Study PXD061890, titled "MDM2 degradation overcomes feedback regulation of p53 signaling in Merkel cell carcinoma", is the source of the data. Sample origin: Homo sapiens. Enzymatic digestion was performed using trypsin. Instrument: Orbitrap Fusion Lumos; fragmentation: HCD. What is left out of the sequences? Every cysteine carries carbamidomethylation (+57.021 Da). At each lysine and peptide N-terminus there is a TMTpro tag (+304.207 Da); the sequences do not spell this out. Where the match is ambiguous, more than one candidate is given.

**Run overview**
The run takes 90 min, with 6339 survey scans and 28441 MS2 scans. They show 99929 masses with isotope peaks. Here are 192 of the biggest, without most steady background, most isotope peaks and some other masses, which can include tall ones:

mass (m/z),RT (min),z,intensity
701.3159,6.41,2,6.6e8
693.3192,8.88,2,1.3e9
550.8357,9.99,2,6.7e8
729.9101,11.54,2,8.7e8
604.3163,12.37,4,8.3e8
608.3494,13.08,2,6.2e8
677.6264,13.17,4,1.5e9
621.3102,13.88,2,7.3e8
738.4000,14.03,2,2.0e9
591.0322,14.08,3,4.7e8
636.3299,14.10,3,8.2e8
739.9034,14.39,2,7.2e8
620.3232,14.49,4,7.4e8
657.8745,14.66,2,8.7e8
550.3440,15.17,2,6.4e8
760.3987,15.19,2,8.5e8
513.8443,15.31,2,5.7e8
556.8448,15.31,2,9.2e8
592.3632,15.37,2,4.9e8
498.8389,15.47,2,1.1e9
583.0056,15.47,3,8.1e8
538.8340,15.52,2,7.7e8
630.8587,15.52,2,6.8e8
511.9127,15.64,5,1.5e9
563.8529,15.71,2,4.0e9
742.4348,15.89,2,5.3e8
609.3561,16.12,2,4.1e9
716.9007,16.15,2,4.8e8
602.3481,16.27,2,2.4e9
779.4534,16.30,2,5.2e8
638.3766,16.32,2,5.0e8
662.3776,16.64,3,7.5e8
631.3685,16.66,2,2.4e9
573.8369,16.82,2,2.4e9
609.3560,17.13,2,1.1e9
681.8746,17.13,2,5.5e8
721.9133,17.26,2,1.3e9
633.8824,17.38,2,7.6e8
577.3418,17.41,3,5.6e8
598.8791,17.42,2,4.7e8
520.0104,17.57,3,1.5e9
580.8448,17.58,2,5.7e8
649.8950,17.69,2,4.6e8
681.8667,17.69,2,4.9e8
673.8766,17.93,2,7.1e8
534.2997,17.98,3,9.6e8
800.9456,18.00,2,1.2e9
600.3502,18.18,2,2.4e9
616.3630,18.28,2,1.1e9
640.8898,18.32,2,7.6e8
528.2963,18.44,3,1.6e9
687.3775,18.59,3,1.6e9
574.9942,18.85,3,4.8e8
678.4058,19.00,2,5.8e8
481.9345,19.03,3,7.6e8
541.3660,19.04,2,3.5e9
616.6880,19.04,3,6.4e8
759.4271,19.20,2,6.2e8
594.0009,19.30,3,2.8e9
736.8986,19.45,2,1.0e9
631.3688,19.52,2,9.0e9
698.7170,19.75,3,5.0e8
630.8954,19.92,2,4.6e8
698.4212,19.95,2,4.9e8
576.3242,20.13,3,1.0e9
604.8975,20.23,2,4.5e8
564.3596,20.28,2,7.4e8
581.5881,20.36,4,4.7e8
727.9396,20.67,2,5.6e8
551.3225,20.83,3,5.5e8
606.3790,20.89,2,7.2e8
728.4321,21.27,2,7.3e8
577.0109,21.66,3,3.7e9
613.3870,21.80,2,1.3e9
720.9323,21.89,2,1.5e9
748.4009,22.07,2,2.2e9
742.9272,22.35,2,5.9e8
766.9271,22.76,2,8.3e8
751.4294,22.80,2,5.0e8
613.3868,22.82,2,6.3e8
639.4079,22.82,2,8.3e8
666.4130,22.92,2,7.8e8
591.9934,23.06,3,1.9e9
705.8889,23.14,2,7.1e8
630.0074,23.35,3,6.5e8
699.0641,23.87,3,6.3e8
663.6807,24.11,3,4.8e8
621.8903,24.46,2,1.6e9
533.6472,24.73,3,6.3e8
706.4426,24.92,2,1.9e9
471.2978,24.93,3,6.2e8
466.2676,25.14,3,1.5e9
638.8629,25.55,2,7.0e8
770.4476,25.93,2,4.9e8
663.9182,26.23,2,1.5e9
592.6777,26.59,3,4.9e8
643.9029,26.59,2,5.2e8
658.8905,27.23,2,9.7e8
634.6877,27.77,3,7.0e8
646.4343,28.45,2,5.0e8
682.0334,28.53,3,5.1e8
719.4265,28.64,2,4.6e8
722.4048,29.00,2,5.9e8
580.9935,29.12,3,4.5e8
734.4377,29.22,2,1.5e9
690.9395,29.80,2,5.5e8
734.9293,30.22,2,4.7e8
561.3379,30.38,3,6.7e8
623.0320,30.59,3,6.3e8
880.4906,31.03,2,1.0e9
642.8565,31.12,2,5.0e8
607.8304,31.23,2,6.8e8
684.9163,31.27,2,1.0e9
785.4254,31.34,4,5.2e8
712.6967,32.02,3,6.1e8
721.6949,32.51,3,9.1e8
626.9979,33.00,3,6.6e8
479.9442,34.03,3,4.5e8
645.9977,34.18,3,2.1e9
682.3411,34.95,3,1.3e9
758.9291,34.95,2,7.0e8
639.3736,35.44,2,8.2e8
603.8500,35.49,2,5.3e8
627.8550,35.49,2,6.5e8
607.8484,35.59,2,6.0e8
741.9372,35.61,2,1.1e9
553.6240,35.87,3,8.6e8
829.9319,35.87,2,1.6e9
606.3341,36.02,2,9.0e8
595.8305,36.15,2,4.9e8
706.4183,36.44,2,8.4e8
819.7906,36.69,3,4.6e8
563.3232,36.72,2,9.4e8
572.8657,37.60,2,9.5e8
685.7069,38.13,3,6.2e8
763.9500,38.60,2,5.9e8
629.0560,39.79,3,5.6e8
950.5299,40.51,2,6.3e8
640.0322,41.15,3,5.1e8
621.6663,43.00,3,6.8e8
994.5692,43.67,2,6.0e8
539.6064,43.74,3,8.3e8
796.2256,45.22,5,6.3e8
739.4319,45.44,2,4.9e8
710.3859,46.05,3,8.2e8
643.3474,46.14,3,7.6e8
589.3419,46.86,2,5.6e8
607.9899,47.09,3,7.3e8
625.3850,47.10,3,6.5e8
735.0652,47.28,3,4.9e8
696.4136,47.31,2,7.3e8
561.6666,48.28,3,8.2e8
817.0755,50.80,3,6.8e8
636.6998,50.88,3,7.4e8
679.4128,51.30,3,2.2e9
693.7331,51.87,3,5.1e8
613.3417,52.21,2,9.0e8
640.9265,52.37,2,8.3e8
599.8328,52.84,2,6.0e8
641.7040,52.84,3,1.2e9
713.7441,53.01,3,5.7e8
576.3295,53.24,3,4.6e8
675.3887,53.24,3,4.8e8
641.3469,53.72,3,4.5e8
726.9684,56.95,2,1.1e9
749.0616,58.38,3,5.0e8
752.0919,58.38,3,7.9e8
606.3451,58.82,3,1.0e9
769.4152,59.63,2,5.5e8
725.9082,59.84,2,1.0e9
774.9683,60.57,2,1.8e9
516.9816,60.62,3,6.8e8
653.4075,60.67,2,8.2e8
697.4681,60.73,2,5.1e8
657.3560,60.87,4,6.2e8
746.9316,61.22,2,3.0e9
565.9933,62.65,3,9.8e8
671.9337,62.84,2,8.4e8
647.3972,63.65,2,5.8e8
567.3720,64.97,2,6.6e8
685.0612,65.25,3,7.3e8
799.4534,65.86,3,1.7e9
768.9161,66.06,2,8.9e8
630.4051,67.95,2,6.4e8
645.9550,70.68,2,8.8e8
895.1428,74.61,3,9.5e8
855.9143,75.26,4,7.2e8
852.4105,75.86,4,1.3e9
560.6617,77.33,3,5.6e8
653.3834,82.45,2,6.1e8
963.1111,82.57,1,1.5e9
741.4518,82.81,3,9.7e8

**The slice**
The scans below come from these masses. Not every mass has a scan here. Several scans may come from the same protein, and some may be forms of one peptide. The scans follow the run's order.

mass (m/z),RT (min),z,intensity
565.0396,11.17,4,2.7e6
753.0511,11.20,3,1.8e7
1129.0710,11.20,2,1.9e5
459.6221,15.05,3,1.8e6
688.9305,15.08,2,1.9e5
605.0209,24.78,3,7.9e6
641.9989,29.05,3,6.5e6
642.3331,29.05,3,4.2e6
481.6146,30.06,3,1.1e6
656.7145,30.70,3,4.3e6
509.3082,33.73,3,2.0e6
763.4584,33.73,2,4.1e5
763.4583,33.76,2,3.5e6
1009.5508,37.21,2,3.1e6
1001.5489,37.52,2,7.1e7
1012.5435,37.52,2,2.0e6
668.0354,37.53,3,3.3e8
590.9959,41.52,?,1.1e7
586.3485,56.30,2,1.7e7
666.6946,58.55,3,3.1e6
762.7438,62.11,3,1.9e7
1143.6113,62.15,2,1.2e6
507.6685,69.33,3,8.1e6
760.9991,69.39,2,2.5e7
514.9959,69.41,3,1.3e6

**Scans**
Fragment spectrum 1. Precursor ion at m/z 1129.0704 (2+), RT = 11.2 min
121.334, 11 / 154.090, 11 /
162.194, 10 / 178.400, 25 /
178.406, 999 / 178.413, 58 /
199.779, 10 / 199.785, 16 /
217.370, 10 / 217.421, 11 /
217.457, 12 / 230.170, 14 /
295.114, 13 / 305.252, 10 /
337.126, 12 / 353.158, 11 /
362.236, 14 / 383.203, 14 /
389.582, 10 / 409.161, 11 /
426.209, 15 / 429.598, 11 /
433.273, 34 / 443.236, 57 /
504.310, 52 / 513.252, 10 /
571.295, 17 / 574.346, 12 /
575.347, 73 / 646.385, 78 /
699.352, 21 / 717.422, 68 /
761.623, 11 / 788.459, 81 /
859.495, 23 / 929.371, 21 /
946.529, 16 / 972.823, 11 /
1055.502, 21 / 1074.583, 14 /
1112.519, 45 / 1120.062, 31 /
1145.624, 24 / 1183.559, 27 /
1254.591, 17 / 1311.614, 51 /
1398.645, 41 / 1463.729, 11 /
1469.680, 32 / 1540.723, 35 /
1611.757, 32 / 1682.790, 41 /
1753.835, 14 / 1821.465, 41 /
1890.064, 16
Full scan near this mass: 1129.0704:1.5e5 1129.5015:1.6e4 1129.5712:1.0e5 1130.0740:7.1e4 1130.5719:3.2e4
What each peak is:
y(5): 443.236
y(7): 571.295
y(9): 699.352
y(15): 1055.502
y(16): 1112.519
y(17): 1183.559
y(18): 1254.591
y(19): 1311.614
y(20): 1398.645
y(21): 1469.680
y(22): 1540.723
y(23): 1611.757
y(24): 1682.790
y(25): 1753.835
b(1): 362.236
b(2): 433.273
b(3): 504.310
b(4): 575.347
b(5): 646.385
b(6): 717.422
b(7): 788.459
b(8): 859.495
b(9): 946.529
b(11): 1074.583
b(12): 1145.624
y(5)-NH3: 426.209
parent-H2O^2+: 1120.062
Peptide candidates:
* GAAAAAAASGAAGGGGGGAGAGAPGGGR (0.99)

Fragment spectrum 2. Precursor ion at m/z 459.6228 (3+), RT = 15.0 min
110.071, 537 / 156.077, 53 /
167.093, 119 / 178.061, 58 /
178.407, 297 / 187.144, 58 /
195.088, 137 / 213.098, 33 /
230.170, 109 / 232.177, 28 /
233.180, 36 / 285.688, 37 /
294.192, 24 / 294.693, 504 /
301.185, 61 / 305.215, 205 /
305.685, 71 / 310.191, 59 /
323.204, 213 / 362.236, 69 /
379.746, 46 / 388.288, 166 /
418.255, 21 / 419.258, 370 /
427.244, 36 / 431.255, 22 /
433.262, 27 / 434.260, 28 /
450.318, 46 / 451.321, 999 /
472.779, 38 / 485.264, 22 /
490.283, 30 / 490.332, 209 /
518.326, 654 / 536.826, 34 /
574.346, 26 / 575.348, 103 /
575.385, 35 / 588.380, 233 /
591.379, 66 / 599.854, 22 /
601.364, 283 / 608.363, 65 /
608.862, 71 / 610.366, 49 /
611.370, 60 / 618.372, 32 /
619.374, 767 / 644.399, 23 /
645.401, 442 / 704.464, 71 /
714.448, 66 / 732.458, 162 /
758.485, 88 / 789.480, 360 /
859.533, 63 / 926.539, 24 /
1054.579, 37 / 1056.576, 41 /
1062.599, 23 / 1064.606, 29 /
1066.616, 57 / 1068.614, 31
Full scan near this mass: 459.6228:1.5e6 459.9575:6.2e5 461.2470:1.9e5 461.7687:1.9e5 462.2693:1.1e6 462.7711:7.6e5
What each peak is:
y(1): 451.321
y(2): 588.380
y(2)^2+: 294.693
y(3): 645.401
y(3)^2+: 323.204
y(4): 758.485
y(4)^2+: 379.746
y(5): 859.533
b(1): 362.236
b(2): 419.258
b(3): 518.326
b(4): 619.374
b(5): 732.458
b(6): 789.480
b(7): 926.539
b(4)-H2O: 601.364
b(5)-H2O: 714.448
a(3): 490.332
a(4): 591.379
a(5): 704.464
int(GH-CO): 167.093
int(GH): 195.088
immonium H: 110.071
tag ion: 305.215
Peptide candidates:
* GGVTLGHK (0.99)

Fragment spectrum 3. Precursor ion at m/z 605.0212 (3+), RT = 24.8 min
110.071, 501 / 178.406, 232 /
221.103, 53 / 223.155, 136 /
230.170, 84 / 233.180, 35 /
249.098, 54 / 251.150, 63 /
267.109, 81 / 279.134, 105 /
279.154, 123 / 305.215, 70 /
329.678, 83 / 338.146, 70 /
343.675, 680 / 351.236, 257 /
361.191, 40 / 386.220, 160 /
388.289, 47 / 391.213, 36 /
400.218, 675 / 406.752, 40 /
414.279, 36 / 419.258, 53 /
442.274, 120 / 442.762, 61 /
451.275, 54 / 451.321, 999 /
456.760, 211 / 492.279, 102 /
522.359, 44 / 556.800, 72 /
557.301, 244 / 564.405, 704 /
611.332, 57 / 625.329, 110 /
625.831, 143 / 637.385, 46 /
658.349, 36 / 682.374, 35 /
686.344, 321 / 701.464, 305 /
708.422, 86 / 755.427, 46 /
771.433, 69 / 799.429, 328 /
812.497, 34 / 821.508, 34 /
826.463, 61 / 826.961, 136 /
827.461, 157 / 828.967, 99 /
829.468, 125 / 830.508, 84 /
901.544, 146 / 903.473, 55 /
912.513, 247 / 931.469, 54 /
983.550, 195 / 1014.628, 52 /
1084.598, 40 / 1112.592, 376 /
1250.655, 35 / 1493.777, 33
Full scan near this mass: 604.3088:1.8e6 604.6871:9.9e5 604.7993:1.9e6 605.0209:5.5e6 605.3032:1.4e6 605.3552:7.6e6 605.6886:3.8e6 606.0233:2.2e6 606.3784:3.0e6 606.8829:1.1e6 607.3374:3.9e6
What each peak is:
y(1): 451.321
y(2): 564.405
y(3): 701.464
y(3)^2+: 351.236
y(4): 830.508
y(5): 901.544
y(5)^2+: 451.275
y(6): 1014.628
b(1): 442.274
b(2): 557.301
b(2)^2+: 279.154
b(3): 686.344
b(3)^2+: 343.675
b(4): 799.429
b(4)^2+: 400.218
b(5): 912.513
b(5)^2+: 456.760
b(6): 983.550
b(6)^2+: 492.279
b(7): 1112.592
b(7)^2+: 556.800
b(8)^2+: 625.329
y(4)-H2O: 812.497
y(4)-H2O^2+: 406.752
y(5)-NH3^2+: 442.762
b(4)-H2O^2+: 391.213
a(1): 414.279
a(3): 658.349
a(4): 771.433
a(7): 1084.598
int(HI-CO): 223.155
int(EH-H2O): 249.098
int(HI): 251.150
int(EH): 267.109
int(AEH): 338.146
immonium H: 110.071
tag ion: 305.215
b(8)^2+ iso1: 625.831
Peptide candidates:
* HDELLAEHIK (0.99)

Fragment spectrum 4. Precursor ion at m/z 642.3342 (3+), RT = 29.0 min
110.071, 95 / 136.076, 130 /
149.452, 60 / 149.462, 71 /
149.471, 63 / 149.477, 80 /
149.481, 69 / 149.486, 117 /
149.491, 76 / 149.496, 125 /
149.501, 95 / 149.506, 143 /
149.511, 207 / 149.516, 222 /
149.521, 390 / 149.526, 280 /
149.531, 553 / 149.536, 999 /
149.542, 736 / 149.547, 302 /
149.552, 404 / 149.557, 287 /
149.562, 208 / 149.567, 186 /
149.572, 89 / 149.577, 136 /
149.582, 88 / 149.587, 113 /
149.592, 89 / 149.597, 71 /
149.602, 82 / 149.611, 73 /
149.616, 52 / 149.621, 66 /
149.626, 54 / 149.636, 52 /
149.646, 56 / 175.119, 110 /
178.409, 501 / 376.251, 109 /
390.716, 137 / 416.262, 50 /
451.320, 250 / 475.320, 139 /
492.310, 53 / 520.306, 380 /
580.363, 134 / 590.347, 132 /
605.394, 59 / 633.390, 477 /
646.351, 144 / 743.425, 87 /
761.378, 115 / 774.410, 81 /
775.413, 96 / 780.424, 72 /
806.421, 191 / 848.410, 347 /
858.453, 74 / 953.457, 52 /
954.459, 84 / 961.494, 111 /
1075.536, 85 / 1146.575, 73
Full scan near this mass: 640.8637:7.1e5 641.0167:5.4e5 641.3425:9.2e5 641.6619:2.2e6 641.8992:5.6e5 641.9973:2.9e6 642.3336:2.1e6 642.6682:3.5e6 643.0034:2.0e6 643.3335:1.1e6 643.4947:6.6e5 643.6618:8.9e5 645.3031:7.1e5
What each peak is:
y(1): 451.320
y(2): 580.363
y(3): 743.425
y(4): 858.453
b(1): 376.251
b(2): 475.320
b(3): 590.347
b(5): 806.421
b(6): 953.457
immonium Y: 136.076
b(6) iso1: 954.459
Peptide candidates:
* AVDTDM[+15.9949]IDYEK with an M+1 precursor (0.90)

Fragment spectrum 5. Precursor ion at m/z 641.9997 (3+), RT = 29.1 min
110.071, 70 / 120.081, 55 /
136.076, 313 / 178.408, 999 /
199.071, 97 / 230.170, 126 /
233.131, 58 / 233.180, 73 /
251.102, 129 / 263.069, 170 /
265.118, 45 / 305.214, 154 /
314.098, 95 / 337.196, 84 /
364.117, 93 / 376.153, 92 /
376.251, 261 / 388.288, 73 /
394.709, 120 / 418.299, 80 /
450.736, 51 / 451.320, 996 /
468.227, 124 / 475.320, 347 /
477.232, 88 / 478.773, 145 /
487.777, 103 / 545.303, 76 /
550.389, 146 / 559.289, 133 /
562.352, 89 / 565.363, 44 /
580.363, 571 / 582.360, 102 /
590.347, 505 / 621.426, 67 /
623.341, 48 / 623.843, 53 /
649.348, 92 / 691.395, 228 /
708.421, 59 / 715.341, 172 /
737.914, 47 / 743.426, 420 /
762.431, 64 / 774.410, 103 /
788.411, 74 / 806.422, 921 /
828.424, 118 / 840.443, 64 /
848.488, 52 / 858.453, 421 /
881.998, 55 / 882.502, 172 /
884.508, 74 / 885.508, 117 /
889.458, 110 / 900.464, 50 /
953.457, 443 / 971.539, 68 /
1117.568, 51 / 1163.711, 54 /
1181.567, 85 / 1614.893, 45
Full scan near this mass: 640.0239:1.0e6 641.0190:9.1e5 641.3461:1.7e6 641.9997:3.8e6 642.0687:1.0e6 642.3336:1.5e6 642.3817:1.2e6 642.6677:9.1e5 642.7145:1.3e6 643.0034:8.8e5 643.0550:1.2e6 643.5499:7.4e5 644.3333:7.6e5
What each peak is:
y(1): 451.320
y(2): 580.363
y(3): 743.426
y(4): 858.453
y(5): 971.539
b(1): 376.251
b(2): 475.320
b(3): 590.347
b(4): 691.395
b(5): 806.422
b(6): 953.457
b(8): 1181.567
y(4)-H2O: 840.443
b(5)-H2O: 788.411
b(6)-CH4SO: 889.458
b(8)-CH4SO: 1117.568
a(3): 562.352
int(DM[+15.9949]): 263.069
int(TDM[+15.9949]): 364.117
int(DM[+15.9949]I): 376.153
immonium Y: 136.076
tag ion: 305.214
Peptide candidates:
* AVDTDM[+15.9949]IDYEK (0.99)

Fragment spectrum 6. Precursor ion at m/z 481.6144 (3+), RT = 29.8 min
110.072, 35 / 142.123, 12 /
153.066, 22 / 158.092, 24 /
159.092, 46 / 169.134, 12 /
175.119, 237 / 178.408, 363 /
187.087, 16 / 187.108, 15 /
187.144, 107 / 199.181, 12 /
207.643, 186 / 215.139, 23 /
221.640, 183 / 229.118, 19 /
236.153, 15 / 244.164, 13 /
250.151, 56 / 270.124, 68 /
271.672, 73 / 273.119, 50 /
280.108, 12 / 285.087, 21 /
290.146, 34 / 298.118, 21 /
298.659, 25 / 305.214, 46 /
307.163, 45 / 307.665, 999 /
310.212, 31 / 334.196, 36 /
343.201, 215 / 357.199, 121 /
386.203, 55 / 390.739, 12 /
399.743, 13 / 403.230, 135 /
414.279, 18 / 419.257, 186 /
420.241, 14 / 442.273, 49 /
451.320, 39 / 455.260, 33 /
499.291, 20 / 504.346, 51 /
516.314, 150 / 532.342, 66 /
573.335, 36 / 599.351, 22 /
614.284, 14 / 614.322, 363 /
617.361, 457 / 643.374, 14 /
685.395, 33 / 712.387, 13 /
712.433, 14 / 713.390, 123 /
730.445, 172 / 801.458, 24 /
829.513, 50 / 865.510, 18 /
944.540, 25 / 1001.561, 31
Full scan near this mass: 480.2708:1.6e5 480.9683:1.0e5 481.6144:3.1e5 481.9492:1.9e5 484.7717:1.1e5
What each peak is:
y(1): 175.119
y(2): 290.146
y(3): 403.230
y(4): 516.314
y(5): 617.361
y(6): 730.445
y(7): 829.513
y(8): 944.540
y(9): 1001.561
b(1): 442.273
b(1)^2+: 221.640
b(2): 499.291
b(2)^2+: 250.151
b(3): 614.322
b(3)^2+: 307.665
b(4): 713.390
b(4)^2+: 357.199
y(1)-NH3: 158.092
y(2)-NH3: 273.119
y(3)-NH3: 386.203
y(5)-H2O: 599.351
y(6)-H2O: 712.433
b(3)-H2O^2+: 298.659
b(6)-H2O^2+: 455.260
a(1): 414.279
a(4): 685.395
int(IT-CO): 187.144
int(IT): 215.139
int(ID): 229.118
immonium H: 110.072
tag ion: 305.214
Peptide candidates:
* HGDVITIIDR (0.99)

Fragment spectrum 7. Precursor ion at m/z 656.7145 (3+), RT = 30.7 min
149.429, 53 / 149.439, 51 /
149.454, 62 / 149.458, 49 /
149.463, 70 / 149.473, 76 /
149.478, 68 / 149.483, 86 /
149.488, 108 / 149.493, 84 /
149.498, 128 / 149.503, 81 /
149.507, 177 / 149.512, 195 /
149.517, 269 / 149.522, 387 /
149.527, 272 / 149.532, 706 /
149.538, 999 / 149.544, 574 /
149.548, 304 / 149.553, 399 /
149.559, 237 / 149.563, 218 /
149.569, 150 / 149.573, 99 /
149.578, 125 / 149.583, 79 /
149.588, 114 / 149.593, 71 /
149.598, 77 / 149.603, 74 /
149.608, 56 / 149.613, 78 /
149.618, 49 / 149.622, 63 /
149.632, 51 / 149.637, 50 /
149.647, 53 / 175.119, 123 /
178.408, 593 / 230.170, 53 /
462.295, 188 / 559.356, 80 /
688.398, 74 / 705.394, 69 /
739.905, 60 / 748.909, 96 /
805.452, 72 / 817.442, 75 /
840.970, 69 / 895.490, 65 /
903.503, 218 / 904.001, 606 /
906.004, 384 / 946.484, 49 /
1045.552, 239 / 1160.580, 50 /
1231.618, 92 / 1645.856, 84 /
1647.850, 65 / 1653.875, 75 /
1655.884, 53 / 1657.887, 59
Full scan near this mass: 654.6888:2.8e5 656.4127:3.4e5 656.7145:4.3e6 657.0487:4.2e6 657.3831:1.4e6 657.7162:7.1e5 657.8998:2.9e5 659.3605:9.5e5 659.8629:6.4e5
What each peak is:
y(1): 175.119
y(5): 559.356
y(6): 688.398
y(7): 817.442
y(8): 946.484
y(9): 1045.552
y(10): 1160.580
y(11): 1231.618
b(3)^2+: 462.295
b(7)^2+: 705.394
b(8)^2+: 748.909
b(9)^2+: 805.452
b(10)^2+: 840.970
b(8)-H2O^2+: 739.905
Peptide candidates:
* KADVEEESLALR (0.90)

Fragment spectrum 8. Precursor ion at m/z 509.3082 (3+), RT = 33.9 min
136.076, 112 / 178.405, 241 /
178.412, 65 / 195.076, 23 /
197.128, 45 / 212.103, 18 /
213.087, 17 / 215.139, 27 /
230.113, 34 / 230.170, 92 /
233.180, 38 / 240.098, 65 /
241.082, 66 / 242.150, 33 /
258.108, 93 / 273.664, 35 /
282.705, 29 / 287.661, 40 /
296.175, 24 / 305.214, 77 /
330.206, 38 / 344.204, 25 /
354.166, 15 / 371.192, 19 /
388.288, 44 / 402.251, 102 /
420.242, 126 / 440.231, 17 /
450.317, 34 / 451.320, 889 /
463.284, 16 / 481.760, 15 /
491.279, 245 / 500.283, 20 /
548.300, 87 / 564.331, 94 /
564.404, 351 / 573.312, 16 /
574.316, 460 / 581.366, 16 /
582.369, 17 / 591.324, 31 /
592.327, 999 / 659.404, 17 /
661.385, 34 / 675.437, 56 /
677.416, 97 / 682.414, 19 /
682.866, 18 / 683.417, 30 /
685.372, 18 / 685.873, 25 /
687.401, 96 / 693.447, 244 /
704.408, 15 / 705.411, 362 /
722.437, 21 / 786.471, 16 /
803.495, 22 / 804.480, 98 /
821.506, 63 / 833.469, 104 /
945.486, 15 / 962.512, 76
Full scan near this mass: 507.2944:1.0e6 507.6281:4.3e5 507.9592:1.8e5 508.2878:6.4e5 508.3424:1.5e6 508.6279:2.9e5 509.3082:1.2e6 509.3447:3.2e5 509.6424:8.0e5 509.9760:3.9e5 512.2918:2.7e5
What each peak is:
y(1): 451.320
y(2): 564.404
y(2)^2+: 282.705
y(3): 693.447
y(4): 821.506
b(1): 420.242
b(2): 491.279
b(3): 592.327
b(4): 705.411
b(5): 833.469
b(6): 962.512
y(3)-H2O: 675.437
y(4)-H2O: 803.495
y(4)-NH3: 804.480
y(4)-H2O^2+: 402.251
b(3)-H2O: 574.316
b(4)-H2O: 687.401
b(6)-NH3: 945.486
a(2): 463.284
a(3): 564.331
a(4): 677.416
int(TI-H2O): 197.128
int(TI): 215.139
int(QE-CO): 230.113
int(QE-H2O): 240.098
int(IQ): 242.150
int(QE): 258.108
int(IQE): 371.192
tag ion: 305.214
Peptide candidates:
* DATIQELK (0.99)

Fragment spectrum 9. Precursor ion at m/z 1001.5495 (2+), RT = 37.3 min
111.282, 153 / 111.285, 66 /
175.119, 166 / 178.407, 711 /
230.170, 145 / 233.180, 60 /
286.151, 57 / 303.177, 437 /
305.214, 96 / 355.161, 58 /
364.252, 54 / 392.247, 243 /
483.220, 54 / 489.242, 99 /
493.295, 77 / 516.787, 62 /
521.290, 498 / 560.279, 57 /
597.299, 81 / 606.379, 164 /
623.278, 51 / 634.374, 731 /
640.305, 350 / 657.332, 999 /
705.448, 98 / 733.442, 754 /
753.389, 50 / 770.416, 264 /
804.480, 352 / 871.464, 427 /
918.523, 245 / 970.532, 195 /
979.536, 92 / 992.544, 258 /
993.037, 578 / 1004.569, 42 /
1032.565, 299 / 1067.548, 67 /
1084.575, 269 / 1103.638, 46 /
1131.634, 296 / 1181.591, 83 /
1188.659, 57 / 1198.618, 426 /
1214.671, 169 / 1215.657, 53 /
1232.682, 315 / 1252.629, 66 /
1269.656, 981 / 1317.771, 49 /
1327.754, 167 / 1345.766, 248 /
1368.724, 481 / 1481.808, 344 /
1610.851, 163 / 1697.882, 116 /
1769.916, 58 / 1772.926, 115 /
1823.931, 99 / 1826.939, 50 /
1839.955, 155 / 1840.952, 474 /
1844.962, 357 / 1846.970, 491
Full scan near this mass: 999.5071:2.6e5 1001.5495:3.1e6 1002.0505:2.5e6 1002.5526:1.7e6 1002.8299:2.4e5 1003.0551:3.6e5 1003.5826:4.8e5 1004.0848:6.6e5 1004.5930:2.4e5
What each peak is:
y(1): 175.119
y(2): 303.177
y(4): 489.242
y(5): 560.279
y(6): 657.332
y(7): 770.416
y(8): 871.464
y(9): 970.532
y(10): 1084.575
y(11): 1198.618
y(12): 1269.656
y(13): 1368.724
y(14): 1481.808
y(15): 1610.851
b(1): 392.247
b(2): 521.290
b(3): 634.374
b(4): 733.442
b(5): 804.480
b(6): 918.523
b(7): 1032.565
b(8): 1131.634
b(9): 1232.682
b(10): 1345.766
y(2)-NH3: 286.151
y(6)-NH3: 640.305
y(7)-NH3: 753.389
y(10)-NH3: 1067.548
y(11)-NH3: 1181.591
y(12)-NH3: 1252.629
b(9)-H2O: 1214.671
b(9)-NH3: 1215.657
b(10)-H2O: 1327.754
a(1): 364.252
a(2): 493.295
a(3): 606.379
a(4): 705.448
a(7): 1004.569
a(8): 1103.638
a(10): 1317.771
parent-H2O^2+: 992.544
parent-NH3^2+: 993.037
int(PAGE): 355.161
int(PAGEQ): 483.220
tag ion: 305.214
Peptide candidates:
* SELVANNVTLPAGEQR (0.99)

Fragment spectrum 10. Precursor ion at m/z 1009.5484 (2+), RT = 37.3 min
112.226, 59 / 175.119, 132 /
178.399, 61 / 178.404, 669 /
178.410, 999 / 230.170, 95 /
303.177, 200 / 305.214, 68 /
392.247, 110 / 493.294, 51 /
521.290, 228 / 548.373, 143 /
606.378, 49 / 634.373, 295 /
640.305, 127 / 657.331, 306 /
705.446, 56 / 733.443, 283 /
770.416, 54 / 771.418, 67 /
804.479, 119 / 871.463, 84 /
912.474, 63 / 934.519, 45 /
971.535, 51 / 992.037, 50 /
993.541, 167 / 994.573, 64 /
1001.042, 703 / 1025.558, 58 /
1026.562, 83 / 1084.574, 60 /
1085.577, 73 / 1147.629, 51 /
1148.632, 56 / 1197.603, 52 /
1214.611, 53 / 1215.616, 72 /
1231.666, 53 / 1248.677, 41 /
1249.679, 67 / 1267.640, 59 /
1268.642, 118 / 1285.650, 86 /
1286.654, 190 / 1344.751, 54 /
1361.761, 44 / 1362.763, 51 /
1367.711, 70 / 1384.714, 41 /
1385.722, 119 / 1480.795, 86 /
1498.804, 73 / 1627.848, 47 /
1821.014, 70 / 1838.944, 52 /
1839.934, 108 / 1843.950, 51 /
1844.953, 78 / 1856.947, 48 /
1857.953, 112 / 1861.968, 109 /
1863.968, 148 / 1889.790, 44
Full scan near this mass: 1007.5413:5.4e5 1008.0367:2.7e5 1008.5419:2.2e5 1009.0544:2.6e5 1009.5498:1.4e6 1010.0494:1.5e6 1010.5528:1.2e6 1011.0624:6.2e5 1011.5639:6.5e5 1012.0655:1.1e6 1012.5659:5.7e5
What each peak is: no ion series assigned
Peptide candidates: not identified

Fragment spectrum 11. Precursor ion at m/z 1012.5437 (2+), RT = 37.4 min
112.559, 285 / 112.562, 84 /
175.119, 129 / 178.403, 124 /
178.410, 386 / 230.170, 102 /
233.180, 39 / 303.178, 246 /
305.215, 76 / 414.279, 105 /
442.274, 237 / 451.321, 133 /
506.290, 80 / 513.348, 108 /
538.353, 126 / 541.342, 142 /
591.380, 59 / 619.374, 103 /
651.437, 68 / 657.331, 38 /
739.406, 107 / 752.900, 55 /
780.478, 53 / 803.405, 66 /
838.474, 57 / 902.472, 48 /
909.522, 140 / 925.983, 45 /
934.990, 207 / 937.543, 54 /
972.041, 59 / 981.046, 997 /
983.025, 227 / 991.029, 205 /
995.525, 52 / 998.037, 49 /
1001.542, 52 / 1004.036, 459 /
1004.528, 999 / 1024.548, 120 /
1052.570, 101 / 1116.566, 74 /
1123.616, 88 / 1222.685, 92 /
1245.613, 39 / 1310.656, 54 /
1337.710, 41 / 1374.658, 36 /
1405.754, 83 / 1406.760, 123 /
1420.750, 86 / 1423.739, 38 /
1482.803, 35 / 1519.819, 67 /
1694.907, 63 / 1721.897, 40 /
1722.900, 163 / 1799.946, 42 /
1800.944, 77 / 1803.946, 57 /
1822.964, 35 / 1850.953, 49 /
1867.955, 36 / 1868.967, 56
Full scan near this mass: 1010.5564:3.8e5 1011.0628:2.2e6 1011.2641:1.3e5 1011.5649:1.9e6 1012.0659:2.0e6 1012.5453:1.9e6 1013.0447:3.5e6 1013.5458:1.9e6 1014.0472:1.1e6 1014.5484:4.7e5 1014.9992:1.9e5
What each peak is:
y(1): 451.321
y(2): 538.353
y(4): 780.478
b(2): 506.290
parent-NH3^2+: 1004.036
tag ion: 305.215
Peptide candidates:
* NSQSSSVSYLESK (0.35)
* SELVANNVTLPAGEQR + a sodium ion in place of a proton (+21.982 Da) (site open) (0.10)
The evidence is split between these peptides.

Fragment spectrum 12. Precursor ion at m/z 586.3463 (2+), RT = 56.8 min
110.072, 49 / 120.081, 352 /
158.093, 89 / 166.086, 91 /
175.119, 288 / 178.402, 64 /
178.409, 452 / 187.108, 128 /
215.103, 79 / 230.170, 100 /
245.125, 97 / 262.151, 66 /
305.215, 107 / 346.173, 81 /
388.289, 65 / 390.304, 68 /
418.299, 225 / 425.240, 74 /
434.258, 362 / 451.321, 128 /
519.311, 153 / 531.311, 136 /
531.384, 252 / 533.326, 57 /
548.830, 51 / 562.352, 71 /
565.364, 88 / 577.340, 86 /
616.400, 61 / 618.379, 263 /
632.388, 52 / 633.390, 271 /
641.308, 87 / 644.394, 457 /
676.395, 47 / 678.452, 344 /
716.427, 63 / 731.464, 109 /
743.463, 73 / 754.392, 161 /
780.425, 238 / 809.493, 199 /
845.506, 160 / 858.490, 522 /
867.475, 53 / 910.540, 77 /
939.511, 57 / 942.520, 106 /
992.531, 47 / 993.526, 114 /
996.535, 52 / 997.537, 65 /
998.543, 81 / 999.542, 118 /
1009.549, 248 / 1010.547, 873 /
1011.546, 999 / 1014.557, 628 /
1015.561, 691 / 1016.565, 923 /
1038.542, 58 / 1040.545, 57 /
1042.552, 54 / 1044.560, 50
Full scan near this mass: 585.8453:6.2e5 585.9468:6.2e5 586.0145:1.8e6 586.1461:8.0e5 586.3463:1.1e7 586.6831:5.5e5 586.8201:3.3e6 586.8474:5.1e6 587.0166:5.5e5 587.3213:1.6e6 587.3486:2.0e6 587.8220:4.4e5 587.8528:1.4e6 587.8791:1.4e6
What each peak is:
y(1): 175.119
y(2): 262.151
y(5): 641.308
y(6): 754.392
b(1): 418.299
b(2): 531.384
b(3): 678.452
b(4): 809.493
b(5): 910.540
y(1)-NH3: 158.093
y(2)-NH3: 245.125
y(3)-NH3: 346.173
a(1): 390.304
parent-H2O^2+: 577.340
immonium F: 120.081
tag ion: 305.215
Peptide candidates:
* LLFMTSR (0.99)

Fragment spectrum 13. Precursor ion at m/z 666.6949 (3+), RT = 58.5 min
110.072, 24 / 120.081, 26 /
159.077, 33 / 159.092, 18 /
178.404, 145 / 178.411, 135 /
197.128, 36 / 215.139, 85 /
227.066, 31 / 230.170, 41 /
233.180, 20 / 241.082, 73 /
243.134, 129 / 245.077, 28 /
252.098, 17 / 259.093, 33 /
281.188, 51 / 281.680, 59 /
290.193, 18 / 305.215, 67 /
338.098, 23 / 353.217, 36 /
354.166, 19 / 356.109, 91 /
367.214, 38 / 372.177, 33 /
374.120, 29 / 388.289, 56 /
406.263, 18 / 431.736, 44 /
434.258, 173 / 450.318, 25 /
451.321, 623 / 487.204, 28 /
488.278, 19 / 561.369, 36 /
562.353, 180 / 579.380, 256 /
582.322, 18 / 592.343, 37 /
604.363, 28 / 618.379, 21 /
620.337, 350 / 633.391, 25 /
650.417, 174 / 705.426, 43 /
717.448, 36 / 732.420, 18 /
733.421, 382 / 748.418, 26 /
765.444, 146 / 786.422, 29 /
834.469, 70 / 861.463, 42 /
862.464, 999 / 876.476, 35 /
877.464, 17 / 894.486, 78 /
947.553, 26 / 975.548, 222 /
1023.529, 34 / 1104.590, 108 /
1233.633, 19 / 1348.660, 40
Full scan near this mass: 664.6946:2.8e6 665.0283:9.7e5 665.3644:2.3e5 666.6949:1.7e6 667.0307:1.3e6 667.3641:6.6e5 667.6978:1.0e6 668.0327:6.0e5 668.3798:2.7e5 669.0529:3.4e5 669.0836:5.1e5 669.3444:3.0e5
What each peak is:
y(1): 451.321
y(2): 579.380
y(2)^2+: 290.193
y(3): 650.417
y(4): 765.444
y(5): 894.486
y(6): 1023.529
b(1): 434.258
b(2): 620.337
b(3): 733.421
b(4): 862.464
b(5): 975.548
b(6): 1104.590
b(7): 1233.633
b(8): 1348.660
y(2)-H2O: 561.369
y(2)-NH3: 562.353
y(2)-NH3^2+: 281.680
y(3)-NH3: 633.391
y(4)-NH3: 748.418
y(5)-H2O: 876.476
y(5)-NH3: 877.464
a(1): 406.263
a(2): 592.343
a(3): 705.426
a(4): 834.469
a(5): 947.553
int(LE-CO): 215.139
int(ED-H2O): 227.066
int(EE-H2O): 241.082
int(LE): 243.134
int(ED): 245.077
int(EE): 259.093
int(ELE-H2O): 354.166
int(EED-H2O): 356.109
int(ELE): 372.177
int(EED): 374.120
int(LEED): 487.204
immonium W: 159.092
tag ion: 305.215
Peptide candidates:
* EWLELEEDAQK (0.99)

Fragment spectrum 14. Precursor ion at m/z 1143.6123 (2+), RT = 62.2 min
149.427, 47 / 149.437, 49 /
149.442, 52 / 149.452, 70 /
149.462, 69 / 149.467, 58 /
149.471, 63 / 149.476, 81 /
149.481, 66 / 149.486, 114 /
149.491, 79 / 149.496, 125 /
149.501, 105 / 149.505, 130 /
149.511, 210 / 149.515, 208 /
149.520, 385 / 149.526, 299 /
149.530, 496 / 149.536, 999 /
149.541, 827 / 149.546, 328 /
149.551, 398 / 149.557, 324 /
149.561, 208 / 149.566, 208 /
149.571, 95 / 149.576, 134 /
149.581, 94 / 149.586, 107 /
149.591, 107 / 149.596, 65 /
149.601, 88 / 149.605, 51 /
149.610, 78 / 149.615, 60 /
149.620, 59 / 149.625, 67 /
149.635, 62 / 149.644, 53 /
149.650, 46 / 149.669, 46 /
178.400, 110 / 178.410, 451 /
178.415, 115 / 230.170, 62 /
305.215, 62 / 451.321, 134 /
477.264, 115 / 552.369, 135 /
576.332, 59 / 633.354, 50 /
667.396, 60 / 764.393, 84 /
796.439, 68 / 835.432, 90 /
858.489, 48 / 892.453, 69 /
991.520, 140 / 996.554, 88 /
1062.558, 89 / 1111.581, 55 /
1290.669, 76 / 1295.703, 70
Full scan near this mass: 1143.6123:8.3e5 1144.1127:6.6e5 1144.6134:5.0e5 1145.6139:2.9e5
What each peak is:
y(1): 451.321
y(2): 552.369
y(3): 667.396
y(4): 796.439
y(6): 996.554
y(7): 1111.581
y(9): 1295.703
b(2): 477.264
b(3): 576.332
b(4): 633.354
b(5): 764.393
b(6): 835.432
b(7): 892.453
b(8): 991.520
b(9): 1062.558
b(11): 1290.669
tag ion: 305.215
Peptide candidates:
* GDVGMAGVAIDTVEDTK (0.90)

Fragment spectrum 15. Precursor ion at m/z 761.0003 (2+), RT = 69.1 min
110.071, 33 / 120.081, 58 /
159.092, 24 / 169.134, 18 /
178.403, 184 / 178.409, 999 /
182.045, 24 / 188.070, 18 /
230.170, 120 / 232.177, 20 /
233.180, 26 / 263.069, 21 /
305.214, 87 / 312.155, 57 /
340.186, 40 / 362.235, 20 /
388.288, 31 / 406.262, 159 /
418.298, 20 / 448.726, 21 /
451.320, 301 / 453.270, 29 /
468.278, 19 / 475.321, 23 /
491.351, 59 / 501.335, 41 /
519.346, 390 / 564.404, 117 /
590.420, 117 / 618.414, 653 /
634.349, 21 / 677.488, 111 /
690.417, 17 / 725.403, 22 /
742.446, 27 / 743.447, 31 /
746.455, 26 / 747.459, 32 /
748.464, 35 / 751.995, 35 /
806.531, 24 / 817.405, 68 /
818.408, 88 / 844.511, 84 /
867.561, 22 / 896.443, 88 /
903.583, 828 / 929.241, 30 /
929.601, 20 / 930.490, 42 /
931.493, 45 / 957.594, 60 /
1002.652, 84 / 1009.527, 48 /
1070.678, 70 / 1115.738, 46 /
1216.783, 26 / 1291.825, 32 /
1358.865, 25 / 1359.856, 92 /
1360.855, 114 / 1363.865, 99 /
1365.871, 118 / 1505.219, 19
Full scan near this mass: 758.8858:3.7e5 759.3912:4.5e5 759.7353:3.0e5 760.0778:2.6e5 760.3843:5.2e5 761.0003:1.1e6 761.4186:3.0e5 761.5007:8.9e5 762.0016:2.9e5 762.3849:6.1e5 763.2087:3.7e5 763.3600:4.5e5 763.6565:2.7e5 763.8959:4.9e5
What each peak is:
y(1): 451.320
y(2): 564.404
y(3): 677.488
y(4): 806.531
y(5): 903.583
y(6): 1002.652
y(7): 1115.738
b(1): 406.262
b(2): 519.346
b(3): 618.414
b(5): 844.511
b(6): 957.594
b(7): 1070.678
b(2)-H2O: 501.335
a(2): 491.351
a(3): 590.420
a(6): 929.601
parent-H2O^2+: 751.995
int(PEL): 340.186
int(PELI): 453.270
tag ion: 305.214
Peptide candidates:
* TLVPELIK (0.99)

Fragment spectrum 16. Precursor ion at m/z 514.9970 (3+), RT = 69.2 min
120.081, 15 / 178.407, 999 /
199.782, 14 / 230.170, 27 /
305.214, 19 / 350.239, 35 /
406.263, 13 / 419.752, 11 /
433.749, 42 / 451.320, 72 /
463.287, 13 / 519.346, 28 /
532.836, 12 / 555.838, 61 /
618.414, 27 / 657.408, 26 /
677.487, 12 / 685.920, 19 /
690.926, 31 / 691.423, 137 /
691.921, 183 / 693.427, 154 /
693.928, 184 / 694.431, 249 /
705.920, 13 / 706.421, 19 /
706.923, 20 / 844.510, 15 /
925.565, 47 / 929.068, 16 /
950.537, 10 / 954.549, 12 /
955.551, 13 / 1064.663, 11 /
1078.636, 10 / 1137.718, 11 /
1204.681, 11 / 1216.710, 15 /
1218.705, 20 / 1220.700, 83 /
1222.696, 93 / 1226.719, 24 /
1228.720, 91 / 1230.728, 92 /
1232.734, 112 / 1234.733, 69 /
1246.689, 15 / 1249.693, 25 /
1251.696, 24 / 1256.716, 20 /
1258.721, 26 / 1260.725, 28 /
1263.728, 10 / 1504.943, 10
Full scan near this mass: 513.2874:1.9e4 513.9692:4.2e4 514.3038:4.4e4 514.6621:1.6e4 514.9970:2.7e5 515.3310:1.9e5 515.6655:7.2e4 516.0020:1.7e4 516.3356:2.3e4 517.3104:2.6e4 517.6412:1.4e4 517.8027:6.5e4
What each peak is:
y(1): 451.320
y(3): 677.487
y(5): 925.565
y(5)^2+: 463.287
y(7): 1137.718
b(1): 406.263
b(2): 519.346
b(3): 618.414
tag ion: 305.214
Peptide candidates:
* TLVPELIK and a sodium ion in place of a proton (+21.982 Da), position not fixed by the fragments (0.40)

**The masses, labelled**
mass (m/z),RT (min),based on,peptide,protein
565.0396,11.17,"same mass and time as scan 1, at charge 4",GAAAAAAASGAAGGGGGGAGAGAPGGGR,INTS3
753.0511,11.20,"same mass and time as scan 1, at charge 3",GAAAAAAASGAAGGGGGGAGAGAPGGGR,INTS3
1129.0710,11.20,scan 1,GAAAAAAASGAAGGGGGGAGAGAPGGGR,INTS3
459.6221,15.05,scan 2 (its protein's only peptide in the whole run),GGVTLGHK,SORD (rests on one peptide)
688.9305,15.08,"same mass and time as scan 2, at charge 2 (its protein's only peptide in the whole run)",GGVTLGHK,SORD (rests on one peptide)
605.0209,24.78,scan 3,HDELLAEHIK,INTS3
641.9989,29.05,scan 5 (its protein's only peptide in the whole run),AVDTDM[+15.9949]IDYEK,ENTPD5 (rests on one peptide)
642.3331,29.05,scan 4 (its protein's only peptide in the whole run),AVDTDM[+15.9949]IDYEK with an M+1 precursor,ENTPD5 (rests on one peptide)
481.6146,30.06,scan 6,HGDVITIIDR,MKI67
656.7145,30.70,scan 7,KADVEEESLALR,MKI67
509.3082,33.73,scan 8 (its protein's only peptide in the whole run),DATIQELK,TUFT1 (rests on one peptide)
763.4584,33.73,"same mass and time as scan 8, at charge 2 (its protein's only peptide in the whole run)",DATIQELK,TUFT1 (rests on one peptide)
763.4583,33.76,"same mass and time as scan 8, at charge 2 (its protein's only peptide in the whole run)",DATIQELK,TUFT1 (rests on one peptide)
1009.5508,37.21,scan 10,not assigned,-
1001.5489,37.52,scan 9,SELVANNVTLPAGEQR,TMPO
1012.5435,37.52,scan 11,NSQSSSVSYLESK (only a guess),-
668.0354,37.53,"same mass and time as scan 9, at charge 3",SELVANNVTLPAGEQR,TMPO
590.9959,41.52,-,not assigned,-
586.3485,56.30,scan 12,LLFMTSR,INTS3
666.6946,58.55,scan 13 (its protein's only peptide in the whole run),EWLELEEDAQK,STRIP2 (rests on one peptide)
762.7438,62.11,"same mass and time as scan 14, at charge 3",GDVGMAGVAIDTVEDTK,MMUT
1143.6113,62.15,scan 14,GDVGMAGVAIDTVEDTK,MMUT
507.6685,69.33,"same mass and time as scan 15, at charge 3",TLVPELIK,MMUT
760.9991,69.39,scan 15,TLVPELIK,MMUT
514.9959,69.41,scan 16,"TLVPELIK and a sodium ion in place of a proton (+21.982 Da), position not fixed by the fragments (only a guess)","MMUT, if the peptide is right"

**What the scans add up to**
- Scans 1, 3 and 12: 3 peptides of Integrator complex subunit 3 (INTS3, Q68E01). These scans cover residues 8-35, 314-320 and 884-893 of its 1043 residues.
- Scans 6 and 7: 2 peptides of Proliferation marker protein Ki-67 (MKI67, P46013). These scans cover residues 84-93 and 2245-2256 of its 3256 residues.
- Scans 14 and 15: 2 peptides of Methylmalonyl-CoA mutase, mitochondrial (MMUT, P22033). These scans cover residues 155-171 and 680-687 of its 750 residues. Scan 16 may belong here too.